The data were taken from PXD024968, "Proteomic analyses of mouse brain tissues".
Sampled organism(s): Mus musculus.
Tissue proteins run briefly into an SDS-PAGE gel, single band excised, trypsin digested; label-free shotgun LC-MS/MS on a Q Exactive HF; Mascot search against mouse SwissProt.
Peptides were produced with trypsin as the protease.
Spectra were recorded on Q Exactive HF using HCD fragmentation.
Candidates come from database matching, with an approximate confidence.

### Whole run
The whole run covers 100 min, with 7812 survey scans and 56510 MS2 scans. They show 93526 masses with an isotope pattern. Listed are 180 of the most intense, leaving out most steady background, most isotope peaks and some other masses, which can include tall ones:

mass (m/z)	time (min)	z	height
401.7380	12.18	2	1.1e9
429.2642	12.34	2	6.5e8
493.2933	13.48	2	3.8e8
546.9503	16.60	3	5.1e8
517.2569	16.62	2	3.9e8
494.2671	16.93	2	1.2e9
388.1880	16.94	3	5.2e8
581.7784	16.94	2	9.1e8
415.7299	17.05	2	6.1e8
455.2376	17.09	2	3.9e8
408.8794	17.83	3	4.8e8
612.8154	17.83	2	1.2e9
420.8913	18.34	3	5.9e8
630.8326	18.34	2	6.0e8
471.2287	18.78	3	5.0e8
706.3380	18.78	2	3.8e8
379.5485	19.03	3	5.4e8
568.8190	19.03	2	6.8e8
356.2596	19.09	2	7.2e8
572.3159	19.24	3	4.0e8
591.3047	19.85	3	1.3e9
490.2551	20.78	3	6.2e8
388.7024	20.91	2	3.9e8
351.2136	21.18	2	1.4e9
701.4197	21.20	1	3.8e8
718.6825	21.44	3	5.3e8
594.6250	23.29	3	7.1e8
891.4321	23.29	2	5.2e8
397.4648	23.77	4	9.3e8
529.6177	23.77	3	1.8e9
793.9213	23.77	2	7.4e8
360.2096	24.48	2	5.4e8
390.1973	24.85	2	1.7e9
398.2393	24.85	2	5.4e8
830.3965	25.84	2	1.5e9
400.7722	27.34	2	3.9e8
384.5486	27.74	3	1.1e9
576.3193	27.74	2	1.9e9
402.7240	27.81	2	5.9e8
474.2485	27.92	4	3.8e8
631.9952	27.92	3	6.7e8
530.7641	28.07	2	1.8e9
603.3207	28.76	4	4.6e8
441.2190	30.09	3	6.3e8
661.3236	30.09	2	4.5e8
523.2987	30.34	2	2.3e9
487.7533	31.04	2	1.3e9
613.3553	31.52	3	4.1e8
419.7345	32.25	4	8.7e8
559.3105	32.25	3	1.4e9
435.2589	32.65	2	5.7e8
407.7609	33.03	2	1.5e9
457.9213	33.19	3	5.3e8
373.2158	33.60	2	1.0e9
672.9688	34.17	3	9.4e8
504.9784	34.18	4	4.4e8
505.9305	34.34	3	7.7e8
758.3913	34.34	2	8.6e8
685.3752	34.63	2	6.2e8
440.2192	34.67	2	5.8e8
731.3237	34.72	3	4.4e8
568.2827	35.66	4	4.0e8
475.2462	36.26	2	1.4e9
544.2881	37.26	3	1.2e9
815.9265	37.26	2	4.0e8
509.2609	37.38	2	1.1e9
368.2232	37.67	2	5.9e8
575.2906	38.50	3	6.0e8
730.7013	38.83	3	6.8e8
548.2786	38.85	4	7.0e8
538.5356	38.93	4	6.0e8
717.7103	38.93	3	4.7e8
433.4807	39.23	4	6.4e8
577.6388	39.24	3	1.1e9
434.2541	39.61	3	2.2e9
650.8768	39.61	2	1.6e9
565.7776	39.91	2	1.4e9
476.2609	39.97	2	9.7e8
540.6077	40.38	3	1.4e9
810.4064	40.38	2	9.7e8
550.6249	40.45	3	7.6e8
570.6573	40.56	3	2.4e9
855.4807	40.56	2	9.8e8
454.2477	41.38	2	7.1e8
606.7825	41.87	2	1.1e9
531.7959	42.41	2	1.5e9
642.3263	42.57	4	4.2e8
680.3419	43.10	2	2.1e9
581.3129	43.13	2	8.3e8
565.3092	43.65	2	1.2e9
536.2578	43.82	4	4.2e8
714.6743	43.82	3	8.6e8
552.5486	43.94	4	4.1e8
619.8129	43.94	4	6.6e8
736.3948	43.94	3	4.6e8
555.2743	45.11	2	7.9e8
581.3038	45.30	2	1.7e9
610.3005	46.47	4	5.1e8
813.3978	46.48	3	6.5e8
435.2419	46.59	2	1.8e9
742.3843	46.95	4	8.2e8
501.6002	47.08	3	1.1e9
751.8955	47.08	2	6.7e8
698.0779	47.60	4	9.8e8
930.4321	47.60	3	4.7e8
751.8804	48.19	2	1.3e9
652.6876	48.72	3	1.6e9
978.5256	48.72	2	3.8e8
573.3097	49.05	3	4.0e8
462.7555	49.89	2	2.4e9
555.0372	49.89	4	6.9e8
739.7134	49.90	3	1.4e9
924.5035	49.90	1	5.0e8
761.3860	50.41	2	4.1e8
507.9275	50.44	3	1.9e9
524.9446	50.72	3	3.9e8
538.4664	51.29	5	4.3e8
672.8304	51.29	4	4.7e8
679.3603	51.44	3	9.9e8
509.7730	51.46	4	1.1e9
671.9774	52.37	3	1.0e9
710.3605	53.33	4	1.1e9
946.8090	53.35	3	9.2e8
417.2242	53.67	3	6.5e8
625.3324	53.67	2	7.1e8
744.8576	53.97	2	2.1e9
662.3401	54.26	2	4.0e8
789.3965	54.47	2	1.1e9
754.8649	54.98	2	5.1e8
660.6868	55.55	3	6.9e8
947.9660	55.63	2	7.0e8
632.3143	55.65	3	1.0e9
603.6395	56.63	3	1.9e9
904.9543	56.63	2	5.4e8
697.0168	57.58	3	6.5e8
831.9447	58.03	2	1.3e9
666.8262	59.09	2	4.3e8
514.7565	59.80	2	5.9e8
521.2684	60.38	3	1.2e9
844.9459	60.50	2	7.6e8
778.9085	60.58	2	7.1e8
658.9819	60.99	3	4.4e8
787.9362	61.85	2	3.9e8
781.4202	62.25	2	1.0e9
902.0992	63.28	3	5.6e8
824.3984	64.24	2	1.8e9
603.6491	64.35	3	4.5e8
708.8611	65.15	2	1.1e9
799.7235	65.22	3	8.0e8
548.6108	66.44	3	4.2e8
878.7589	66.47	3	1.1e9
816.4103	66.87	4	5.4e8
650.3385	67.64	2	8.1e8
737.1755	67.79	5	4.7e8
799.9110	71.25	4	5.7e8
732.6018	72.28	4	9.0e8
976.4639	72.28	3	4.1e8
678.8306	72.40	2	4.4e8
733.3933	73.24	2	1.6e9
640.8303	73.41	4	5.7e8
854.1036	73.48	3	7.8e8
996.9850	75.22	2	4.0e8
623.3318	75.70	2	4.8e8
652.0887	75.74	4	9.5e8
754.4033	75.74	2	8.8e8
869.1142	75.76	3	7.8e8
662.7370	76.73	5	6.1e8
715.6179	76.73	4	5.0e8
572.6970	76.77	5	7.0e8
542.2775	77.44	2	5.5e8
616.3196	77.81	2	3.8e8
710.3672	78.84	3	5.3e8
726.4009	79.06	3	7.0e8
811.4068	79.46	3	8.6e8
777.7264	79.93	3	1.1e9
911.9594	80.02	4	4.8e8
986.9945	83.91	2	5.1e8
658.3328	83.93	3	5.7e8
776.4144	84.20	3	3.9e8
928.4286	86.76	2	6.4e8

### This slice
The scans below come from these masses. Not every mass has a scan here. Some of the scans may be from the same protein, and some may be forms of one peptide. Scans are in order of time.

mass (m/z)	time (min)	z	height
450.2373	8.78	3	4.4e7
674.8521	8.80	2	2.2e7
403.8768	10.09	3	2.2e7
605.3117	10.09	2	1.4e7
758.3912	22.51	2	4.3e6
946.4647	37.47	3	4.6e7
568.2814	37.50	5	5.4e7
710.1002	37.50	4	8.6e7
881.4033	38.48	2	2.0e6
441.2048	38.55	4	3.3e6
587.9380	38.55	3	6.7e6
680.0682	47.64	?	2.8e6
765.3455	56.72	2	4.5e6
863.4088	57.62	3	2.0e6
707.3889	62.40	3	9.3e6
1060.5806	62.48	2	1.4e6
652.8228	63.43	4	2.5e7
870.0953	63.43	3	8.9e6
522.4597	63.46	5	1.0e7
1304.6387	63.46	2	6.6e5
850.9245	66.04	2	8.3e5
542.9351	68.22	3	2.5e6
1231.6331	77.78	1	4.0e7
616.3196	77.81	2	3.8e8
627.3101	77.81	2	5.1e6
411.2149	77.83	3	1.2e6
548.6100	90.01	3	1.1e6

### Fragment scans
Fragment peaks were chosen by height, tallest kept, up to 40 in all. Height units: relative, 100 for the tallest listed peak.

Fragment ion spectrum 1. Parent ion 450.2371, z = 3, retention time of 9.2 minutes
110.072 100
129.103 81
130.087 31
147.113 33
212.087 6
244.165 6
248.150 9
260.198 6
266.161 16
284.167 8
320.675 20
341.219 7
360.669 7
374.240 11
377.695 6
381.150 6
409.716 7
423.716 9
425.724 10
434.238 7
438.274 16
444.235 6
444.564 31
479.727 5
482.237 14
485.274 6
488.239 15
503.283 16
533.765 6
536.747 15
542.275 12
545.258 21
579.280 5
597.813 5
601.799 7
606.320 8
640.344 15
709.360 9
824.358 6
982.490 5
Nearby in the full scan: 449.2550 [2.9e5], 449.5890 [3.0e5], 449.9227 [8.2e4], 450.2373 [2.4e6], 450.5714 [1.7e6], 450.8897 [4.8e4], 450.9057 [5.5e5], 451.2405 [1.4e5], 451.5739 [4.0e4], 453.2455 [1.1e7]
Top hit: HKTDLNHENLK
Confidence in the match: firm
Source protein: Creatine kinase M-type (Ckm, P07310)
Fragment ions: 110.072 immonium H; 129.103 y1-18; 147.113 y1; 444.564 parent-17^3; 130.087 y1-17; 545.258 b9^2; 320.675 y5^2; 266.161 b2; 503.283 y4; 488.239 b8^2; 640.344 y5; 536.747 b9-17^2; 482.237 b4; 542.275 y9^2; 374.240 y3; 425.724 y7-17^2; 709.360 b6; 423.716 b7^2; 248.150 b2-18; 606.320 y10^2; 601.799 b10^2; 434.238 y7^2; 533.765 y9-17^2; 377.695 y6^2; 260.198 y2; 485.274 y4-18; 444.235 parent-18^3; 381.150 NHE internal; 479.727 b8-17^2; 597.813 y10-17^2; 982.490 y8

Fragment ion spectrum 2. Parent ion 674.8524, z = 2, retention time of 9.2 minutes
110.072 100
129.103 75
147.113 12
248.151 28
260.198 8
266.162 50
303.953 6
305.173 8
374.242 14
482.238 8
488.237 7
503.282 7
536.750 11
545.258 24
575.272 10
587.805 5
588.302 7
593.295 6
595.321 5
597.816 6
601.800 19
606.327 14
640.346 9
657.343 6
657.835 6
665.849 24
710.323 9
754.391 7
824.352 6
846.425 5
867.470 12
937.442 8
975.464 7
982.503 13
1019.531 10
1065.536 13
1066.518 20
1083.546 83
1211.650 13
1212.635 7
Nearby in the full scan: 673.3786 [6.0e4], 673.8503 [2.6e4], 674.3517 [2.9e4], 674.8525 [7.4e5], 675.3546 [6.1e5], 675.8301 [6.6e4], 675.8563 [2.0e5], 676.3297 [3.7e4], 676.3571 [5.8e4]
The same neutral mass as scan 1, at another charge and at about the same time. Recurring here: that scan's b10^2, y1, y2, y3, y4, y5, y8 and y10^2.
Top hit: HKTDLNHENLK
Confidence in the match: firm
Source protein: Creatine kinase M-type (Ckm, P07310)
Fragment ions: 110.072 immonium H; 1083.546 y9; 129.103 y1-18; 266.162 b2; 248.151 b2-18; 545.258 b9^2; 665.849 parent-18^2; 1066.518 y9-17; 601.800 b10^2; 606.327 y10^2; 374.242 y3; 982.503 y8; 1065.536 y9-18; 1211.650 y10; 147.113 y1; 867.470 y7; 536.750 b9-17^2; 640.346 y5; 482.238 b4; 260.198 y2; 503.282 y4; 754.391 y6; 488.237 b8^2; 975.464 b8; 597.816 y10-17^2; 595.321 b5; 846.425 b7

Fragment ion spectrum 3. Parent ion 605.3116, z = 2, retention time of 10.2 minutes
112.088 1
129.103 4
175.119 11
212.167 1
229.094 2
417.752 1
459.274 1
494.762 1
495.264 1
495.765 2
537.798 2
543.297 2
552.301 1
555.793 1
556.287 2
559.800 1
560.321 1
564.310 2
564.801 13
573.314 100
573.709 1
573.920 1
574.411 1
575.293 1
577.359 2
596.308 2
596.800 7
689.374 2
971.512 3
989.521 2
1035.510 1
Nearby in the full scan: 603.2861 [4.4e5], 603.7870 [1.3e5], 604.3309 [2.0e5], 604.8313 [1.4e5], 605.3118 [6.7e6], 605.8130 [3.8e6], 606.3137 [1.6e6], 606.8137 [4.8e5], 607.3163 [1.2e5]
Top hit: GGNM(+15.99)KEVFRR
Confidence in the match: good
Source protein: Creatine kinase M-type (Ckm, P07310)
Fragment ions: 573.314 parent-64^2; 175.119 y1; 596.800 parent-17^2; 971.512 b9-64; 596.308 parent-18^2; 689.374 y5-17; 577.359 y4; 229.094 b3; 112.088 immonium R-17; 1035.510 b9; 417.752 y6^2

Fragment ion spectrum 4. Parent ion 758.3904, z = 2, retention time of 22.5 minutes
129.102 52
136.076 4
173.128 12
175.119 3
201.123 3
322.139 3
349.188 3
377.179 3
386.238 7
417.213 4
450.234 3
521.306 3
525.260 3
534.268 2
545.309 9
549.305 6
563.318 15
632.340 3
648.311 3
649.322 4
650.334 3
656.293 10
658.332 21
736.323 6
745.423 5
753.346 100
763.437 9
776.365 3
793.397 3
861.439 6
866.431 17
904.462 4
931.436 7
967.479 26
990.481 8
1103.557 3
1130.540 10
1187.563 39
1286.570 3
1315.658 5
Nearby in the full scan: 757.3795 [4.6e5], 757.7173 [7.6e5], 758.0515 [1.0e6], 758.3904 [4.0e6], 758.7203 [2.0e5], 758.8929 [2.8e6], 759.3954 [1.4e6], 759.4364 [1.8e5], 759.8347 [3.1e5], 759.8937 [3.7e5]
Top hit: SIKGYTLPPHC(+57.02)SR
Confidence in the match: firm
Source protein: Creatine kinase M-type (Ckm, P07310)
Fragment ions: 753.346 y6; 1187.563 y10; 967.479 y8; 658.332 y11^2; 866.431 y7; 173.128 a2; 656.293 y5; 1130.540 y9; 763.437 b7; 386.238 b4; 736.323 y6-17; 549.305 b5; 1315.658 y11; 745.423 b7-18; 649.322 y11-18^2; 136.076 immonium Y; 521.306 a5; 349.188 KGY internal; 632.340 b6-18; 322.139 GYT internal; 450.234 KGYT internal; 175.119 y1; 201.123 b2; 377.179 y6^2

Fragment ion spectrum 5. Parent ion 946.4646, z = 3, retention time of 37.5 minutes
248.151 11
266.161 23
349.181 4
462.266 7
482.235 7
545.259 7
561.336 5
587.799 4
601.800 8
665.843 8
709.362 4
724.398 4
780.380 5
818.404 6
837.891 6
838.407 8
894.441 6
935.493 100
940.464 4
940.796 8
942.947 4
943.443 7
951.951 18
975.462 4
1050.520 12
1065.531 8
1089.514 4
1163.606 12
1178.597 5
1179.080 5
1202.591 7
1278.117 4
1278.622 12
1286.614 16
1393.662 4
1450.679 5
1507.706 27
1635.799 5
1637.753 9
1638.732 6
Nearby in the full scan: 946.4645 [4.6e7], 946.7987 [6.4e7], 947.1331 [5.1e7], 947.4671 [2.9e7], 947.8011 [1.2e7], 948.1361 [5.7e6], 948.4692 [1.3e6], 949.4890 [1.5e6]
Relative to scan 2, the neutral mass is about 1488.68 Da heavier. Recurring here: that scan's b2, b4, b8, b9^2 and b10^2. Shifted by that mass: that scan's y1 to 1635.799 (y15 here).
Top hit: HKTDLNHENLKGGDDLDPNYVLSSR
Confidence in the match: firm
Source protein: Creatine kinase M-type (Ckm, P07310)
Fragment ions: 935.493 y8; 1507.706 y14; 266.161 b2; 951.951 b17^2; 1286.614 y23^2; 1050.520 y9; 1163.606 y10; 1278.622 y11; 248.151 b2-18; 601.800 b10^2; 665.843 b11^2; 940.796 parent-17^3; 545.259 b9^2; 1202.591 b10; 943.443 b17-17^2; 482.235 b4; 462.266 y4; 818.404 y15^2; 837.891 b15^2; 894.441 b16^2; 780.380 b14^2; 1635.799 y15; 1450.679 y13; 561.336 y5; 349.181 y3; 709.362 b6; 975.462 b8; 942.947 b17-18^2; 724.398 y6; 1089.514 b9; 940.464 parent-18^3; 1393.662 y12

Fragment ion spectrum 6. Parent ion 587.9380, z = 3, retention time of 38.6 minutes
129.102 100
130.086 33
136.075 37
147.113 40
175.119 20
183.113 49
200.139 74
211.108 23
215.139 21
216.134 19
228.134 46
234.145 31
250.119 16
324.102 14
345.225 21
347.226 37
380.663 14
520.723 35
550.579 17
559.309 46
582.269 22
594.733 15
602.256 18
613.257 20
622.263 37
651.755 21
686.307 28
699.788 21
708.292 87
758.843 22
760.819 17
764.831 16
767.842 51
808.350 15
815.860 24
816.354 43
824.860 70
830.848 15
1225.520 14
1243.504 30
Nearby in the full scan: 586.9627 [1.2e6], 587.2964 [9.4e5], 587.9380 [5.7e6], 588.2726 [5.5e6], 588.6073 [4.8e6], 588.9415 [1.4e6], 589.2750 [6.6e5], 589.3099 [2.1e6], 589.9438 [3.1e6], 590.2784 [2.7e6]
Top hit: LNYKPQEEYPDLSK with a calcium ion in place of two protons (+37.947 Da); the site is not settled
Confidence in the match: good
Source protein: Creatine kinase M-type (Ckm, P07310)
Fragment ions: 129.102 y1-18; 708.292 b11^2; 200.139 a2; 824.860 y13^2; 767.842 y12^2; 228.134 b2; 559.309 y5; 816.354 y13-17^2; 147.113 y1; 347.226 y3; 622.263 y10^2; 136.075 immonium Y; 520.723 b8^2; 130.086 y1-17; 234.145 y2; 1243.504 y10; 686.307 y11^2; 815.860 y13-18^2; 211.108 b2-17; 582.269 parent-17^3; 758.843 y12-18^2; 699.788 b11-17^2; 613.257 y10-18^2; 216.134 y2-18; 602.256 b9^2; 764.831 b12^2; 808.350 b13^2; 1225.520 y10-18

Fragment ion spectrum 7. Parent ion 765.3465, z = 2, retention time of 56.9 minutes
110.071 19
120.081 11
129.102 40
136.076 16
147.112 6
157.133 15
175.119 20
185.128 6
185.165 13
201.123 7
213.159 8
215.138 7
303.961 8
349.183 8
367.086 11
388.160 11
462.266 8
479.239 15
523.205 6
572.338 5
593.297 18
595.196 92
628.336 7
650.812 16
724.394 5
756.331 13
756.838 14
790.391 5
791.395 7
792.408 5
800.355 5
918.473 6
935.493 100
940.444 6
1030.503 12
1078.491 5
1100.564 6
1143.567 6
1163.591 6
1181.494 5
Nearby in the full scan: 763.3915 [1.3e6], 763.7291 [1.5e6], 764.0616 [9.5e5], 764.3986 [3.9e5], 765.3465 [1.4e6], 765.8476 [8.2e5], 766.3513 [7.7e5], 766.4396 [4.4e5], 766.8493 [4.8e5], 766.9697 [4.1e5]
Top hit: GGDDLDPNYVLSSR with a sodium ion in place of a proton (+21.982 Da) (unlocalised)
Confidence in the match: tentative
Source protein: Creatine kinase M-type (Ckm, P07310) (or a close relative), if the peptide is right
Fragment ions: 935.493 y8; 595.196 b6; 175.119 y1; 136.076 immonium Y; 756.838 parent-17^2; 185.165 VL-28 internal; 367.086 b4; 462.266 y4; 213.159 VL internal; 349.183 y3; 201.123 LS internal; 918.473 y8-17; 724.394 y6

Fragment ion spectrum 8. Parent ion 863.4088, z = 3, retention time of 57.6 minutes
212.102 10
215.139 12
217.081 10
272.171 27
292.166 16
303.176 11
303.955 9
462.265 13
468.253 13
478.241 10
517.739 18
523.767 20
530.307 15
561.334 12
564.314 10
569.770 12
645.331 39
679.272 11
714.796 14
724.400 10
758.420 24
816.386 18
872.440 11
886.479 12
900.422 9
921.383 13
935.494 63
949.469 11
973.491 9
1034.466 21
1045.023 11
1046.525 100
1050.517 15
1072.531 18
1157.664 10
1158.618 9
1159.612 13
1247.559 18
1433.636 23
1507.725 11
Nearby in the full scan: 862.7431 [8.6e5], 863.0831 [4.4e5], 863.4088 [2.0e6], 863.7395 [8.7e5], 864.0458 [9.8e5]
Top hit: TDLNH(+15.99)ENLKGGDDLDPNYVLSSR
Confidence in the match: speculative
Source protein: Creatine kinase M-type (Ckm, P07310), if the peptide is right
Fragment ions: 935.494 y8; 1433.636 y13-17; 1050.517 y9; 468.253 y8^2; 462.265 y4; 569.770 b10^2; 561.334 y5; 724.400 y6; 217.081 b2

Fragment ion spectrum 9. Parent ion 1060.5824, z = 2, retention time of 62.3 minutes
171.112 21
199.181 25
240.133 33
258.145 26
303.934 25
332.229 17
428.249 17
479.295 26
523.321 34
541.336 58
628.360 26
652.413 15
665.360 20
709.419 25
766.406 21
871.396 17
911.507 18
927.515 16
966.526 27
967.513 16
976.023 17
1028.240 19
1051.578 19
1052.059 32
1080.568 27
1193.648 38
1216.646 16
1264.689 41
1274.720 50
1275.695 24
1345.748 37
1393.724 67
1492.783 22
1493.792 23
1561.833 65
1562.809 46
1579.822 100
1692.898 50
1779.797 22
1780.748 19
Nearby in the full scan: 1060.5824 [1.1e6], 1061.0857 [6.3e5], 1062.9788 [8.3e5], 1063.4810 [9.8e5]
Top hit: AVEKLSVEALNSLTGEFKGK
Confidence in the match: firm
Source protein: Creatine kinase M-type (Ckm, P07310)
Fragment ions: 1579.822 y15; 1393.724 y13; 1561.833 y15-18; 541.336 b5; 1692.898 y16; 1562.809 y15-17; 1264.689 y12; 1193.648 y11; 523.321 b5-18; 240.133 EK-18 internal; 1052.059 parent-17^2; 1080.568 y10; 966.526 y9; 479.295 y4; 258.145 EK internal; 628.360 b6; 709.419 b7-18; 1493.792 y14 M+1; 1492.783 y14; 171.112 b2; 766.406 y7; 665.360 y6; 1051.578 parent-18^2; 332.229 y3; 428.249 b4; 927.515 b9

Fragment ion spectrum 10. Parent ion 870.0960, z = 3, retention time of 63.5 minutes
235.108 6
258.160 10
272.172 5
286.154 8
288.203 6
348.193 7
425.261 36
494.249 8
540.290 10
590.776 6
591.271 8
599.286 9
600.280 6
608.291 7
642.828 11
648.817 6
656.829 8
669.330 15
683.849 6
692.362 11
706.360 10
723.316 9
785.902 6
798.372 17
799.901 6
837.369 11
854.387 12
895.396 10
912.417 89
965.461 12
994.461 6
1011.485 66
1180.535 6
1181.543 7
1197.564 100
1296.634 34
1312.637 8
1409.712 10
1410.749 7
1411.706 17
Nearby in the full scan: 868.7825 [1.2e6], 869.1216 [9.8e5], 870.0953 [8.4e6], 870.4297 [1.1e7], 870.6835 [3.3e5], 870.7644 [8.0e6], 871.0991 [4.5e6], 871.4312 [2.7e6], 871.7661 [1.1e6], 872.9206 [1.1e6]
Top hit: GIWHNDNKSFLVWVNEEDHLR
Confidence in the match: firm
Source protein: Creatine kinase M-type (Ckm, P07310)
Fragment ions: 1197.564 y9; 912.417 y7; 1011.485 y8; 425.261 y3; 1296.634 y10; 798.372 y6; 1411.706 b12; 669.330 y5; 965.461 b8; 837.369 b7; 895.396 y7-17; 540.290 y4; 706.360 b12^2; 258.160 VW-28 internal; 1409.712 y11; 723.316 b6; 599.286 y9^2; 494.249 b4; 286.154 VW internal; 656.829 b11^2; 1312.637 b11; 591.271 b5-17; 608.291 b5; 1181.543 b10-18; 348.193 SFL internal; 600.280 b10^2; 235.108 SF internal; 648.817 y10^2; 1180.535 y9-17; 590.776 y9-17^2; 994.461 y8-17; 288.203 y2

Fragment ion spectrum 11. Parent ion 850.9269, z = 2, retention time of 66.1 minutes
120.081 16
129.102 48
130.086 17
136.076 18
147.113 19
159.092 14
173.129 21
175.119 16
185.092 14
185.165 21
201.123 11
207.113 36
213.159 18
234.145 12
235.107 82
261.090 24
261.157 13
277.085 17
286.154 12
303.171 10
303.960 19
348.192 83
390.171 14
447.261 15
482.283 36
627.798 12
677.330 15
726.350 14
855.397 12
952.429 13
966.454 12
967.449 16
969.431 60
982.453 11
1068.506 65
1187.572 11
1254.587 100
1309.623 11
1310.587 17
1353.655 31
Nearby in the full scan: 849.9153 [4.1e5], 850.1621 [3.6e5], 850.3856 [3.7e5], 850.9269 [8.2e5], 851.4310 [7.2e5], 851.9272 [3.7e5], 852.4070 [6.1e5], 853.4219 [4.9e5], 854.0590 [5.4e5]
Top hit: SFLVWVNEEDH(+57.02)LR
Confidence in the match: fair
Source protein: Creatine kinase M-type (Ckm, P07310), if the peptide is right
Fragment ions: 1254.587 y9; 348.192 b3; 235.107 b2; 1068.506 y8; 969.431 y7; 482.283 y3; 207.113 a2; 1353.655 y10; 185.165 LV-28 internal; 213.159 LV internal; 175.119 y1; 120.081 immonium F; 447.261 b4; 677.330 y10^2; 726.350 y5; 159.092 immonium W; 627.798 y9^2; 855.397 y6; 286.154 VW internal

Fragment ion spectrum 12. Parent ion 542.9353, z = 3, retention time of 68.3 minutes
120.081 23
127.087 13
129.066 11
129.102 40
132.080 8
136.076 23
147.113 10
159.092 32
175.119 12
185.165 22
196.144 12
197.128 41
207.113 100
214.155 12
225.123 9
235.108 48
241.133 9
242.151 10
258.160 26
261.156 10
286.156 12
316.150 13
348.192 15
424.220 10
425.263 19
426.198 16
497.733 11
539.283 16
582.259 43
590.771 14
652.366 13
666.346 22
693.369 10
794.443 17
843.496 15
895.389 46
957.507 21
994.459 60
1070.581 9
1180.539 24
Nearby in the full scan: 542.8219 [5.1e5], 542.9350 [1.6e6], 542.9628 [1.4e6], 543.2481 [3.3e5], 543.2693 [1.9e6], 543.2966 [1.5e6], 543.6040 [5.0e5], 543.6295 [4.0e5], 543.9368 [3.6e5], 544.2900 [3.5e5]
Top hit: SFLVWVN(-17.03)EEDHLR
Confidence in the match: fair
Source protein: Creatine kinase M-type (Ckm, P07310), if the peptide is right
Fragment ions: 207.113 a2; 994.459 y8; 235.108 b2; 895.389 y7; 582.259 y9-17^2; 159.092 immonium W; 258.160 VW-28 internal; 1180.539 y9; 120.081 immonium F; 425.263 y3; 348.192 b3; 590.771 y9^2; 286.156 VW internal; 175.119 y1; 497.733 y8^2

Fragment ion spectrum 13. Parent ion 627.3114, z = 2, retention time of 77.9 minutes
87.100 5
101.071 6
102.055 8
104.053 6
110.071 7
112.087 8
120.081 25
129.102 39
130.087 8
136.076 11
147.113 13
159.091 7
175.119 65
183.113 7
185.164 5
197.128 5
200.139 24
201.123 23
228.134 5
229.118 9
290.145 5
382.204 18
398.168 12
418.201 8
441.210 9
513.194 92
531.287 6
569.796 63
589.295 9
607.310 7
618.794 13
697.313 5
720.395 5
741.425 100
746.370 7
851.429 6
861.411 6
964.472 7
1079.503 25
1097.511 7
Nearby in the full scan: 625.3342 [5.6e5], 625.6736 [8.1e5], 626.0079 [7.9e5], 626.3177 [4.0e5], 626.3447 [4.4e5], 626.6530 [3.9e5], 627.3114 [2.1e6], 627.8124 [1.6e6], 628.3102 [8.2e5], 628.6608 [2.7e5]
Top hit: DLFDPIIQDR with a sodium ion in place of a proton (+21.982 Da); the site is not settled
Confidence in the match: good
Source protein: Creatine kinase M-type (Ckm, P07310)
Fragment ions: 741.425 y6; 513.194 b4; 175.119 y1; 569.796 y9^2; 120.081 immonium F; 1079.503 b9; 201.123 a2; 618.794 parent-17^2; 398.168 LFD(+21.98) internal; 229.118 b2; 418.201 y3; 112.087 immonium R-17; 964.472 b8; 531.287 y4; 101.071 immonium Q; 861.411 y7-17; 290.145 y2

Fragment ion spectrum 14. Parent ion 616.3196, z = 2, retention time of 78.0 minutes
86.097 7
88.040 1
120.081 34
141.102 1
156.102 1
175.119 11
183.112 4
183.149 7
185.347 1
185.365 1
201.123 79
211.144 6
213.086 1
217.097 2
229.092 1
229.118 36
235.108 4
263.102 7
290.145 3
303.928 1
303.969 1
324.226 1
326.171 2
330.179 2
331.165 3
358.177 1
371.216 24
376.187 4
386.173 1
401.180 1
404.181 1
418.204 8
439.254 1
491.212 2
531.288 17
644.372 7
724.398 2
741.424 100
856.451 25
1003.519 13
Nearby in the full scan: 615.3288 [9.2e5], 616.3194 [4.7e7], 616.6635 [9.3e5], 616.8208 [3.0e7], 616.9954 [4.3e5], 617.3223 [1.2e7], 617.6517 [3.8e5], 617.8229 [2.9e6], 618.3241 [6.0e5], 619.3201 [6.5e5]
Compared with scan 13, the neutral mass is about 21.98 Da lighter. Shared peaks include that scan's b2, y1, y2, y3, y4 and y6. Shifted by that mass: that scan's b4 to 491.212.
Top hit: DLFDPIIQDR
Confidence in the match: firm
Source protein: Creatine kinase M-type (Ckm, P07310)
Fragment ions: 741.424 y6; 201.123 a2; 229.118 b2; 120.081 immonium F; 856.451 y7; 371.216 y6^2; 531.288 y4; 1003.519 y8; 175.119 y1; 418.204 y3; 183.149 PI-28 internal; 644.372 y5; 263.102 FD internal; 86.097 immonium L/I; 211.144 PI internal; 376.187 b3; 235.108 FD-28 internal; 290.145 y2; 724.398 y6-17; 491.212 b4; 326.171 DPI internal; 401.180 y3-17; 324.226 PII internal; 358.177 b3-18; 439.254 DPII internal; 88.040 a1; 213.086 DP internal

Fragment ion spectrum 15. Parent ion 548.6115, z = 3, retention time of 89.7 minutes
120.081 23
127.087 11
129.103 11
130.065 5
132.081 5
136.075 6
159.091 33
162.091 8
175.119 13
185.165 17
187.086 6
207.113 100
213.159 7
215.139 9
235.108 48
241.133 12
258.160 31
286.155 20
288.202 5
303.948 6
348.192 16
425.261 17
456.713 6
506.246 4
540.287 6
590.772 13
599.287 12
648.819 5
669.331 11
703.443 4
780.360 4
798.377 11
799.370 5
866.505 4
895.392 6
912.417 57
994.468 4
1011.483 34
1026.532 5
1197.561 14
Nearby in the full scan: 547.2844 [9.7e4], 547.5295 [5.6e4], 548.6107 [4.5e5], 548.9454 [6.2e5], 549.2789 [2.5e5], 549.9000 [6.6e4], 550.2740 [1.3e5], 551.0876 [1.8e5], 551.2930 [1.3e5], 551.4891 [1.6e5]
Relative to scan 10, the neutral mass is about 964.45 Da lighter. Recurring here: scan 10's y4, y5, y6, y7, y8, y9, y9^2 and y10^2. Shifted by that mass: that scan's b11 to 348.192 (b3 here).
Top hit: SFLVWVNEEDHLR
Confidence in the match: firm
Source protein: Creatine kinase M-type (Ckm, P07310)
Fragment ions: 207.113 a2; 912.417 y7; 235.108 b2; 1011.483 y8; 159.091 immonium W; 258.160 VW-28 internal; 120.081 immonium F; 286.155 VW internal; 185.165 LV-28 internal; 425.261 y3; 348.192 b3; 1197.561 y9; 175.119 y1; 590.772 y9-17^2; 599.287 y9^2; 798.377 y6; 669.331 y5; 213.159 LV internal; 540.287 y4; 895.392 y7-17; 456.713 y7^2; 288.202 y2; 648.819 y10^2; 506.246 y8^2; 994.468 y8-17; 780.360 y6-18

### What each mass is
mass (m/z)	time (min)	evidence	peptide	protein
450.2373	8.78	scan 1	HKTDLNHENLK	Ckm
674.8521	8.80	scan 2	HKTDLNHENLK	Ckm
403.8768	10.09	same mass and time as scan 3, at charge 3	GGNM(+15.99)KEVFRR	Ckm
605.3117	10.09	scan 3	GGNM(+15.99)KEVFRR	Ckm
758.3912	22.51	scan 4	SIKGYTLPPHC(+57.02)SR	Ckm
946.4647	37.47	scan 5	HKTDLNHENLKGGDDLDPNYVLSSR	Ckm
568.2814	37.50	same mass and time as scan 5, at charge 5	HKTDLNHENLKGGDDLDPNYVLSSR	Ckm
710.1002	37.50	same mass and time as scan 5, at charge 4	HKTDLNHENLKGGDDLDPNYVLSSR	Ckm
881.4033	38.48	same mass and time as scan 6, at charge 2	LNYKPQEEYPDLSK plus a calcium ion in place of two protons (+37.947 Da), site not determined	Ckm
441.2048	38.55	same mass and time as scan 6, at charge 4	LNYKPQEEYPDLSK plus a calcium ion in place of two protons (+37.947 Da), site not determined	Ckm
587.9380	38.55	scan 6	LNYKPQEEYPDLSK and a calcium ion in place of two protons (+37.947 Da), position not fixed by the fragments	Ckm
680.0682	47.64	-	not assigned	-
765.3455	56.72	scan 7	GGDDLDPNYVLSSR plus a sodium ion in place of a proton (+21.982 Da), site not determined (only a guess)	Ckm (or a close relative), if the peptide is right
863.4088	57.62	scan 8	TDLNH(+15.99)ENLKGGDDLDPNYVLSSR (only a guess)	Ckm, if the peptide is right
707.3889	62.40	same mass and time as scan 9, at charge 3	AVEKLSVEALNSLTGEFKGK	Ckm
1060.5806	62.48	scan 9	AVEKLSVEALNSLTGEFKGK	Ckm
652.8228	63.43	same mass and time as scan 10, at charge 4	GIWHNDNKSFLVWVNEEDHLR	Ckm
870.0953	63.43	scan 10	GIWHNDNKSFLVWVNEEDHLR	Ckm
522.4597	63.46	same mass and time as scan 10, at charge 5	GIWHNDNKSFLVWVNEEDHLR	Ckm
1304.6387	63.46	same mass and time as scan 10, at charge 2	GIWHNDNKSFLVWVNEEDHLR	Ckm
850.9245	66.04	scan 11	SFLVWVNEEDH(+57.02)LR (uncertain)	Ckm, if the peptide is right
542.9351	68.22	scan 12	SFLVWVN(-17.03)EEDHLR (uncertain)	Ckm, if the peptide is right
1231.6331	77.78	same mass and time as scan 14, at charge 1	DLFDPIIQDR	Ckm
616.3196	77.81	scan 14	DLFDPIIQDR	Ckm
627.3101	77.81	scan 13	DLFDPIIQDR, carrying a sodium ion in place of a proton (+21.982 Da) at an undetermined site	Ckm
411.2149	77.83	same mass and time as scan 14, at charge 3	DLFDPIIQDR	Ckm
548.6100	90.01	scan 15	SFLVWVNEEDHLR	Ckm

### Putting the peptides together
- Scans 1, 2, 3, 4, 5, 6, 9, 10, 13, 14 and 15: 9 peptides of Creatine kinase M-type (Ckm, P07310). These scans cover residues 12-25, 87-96, 106-130, 136-148, 153-172, 216-236 and 243-252 of its 381 residues. Scans 7, 8, 11 and 12 may belong here too.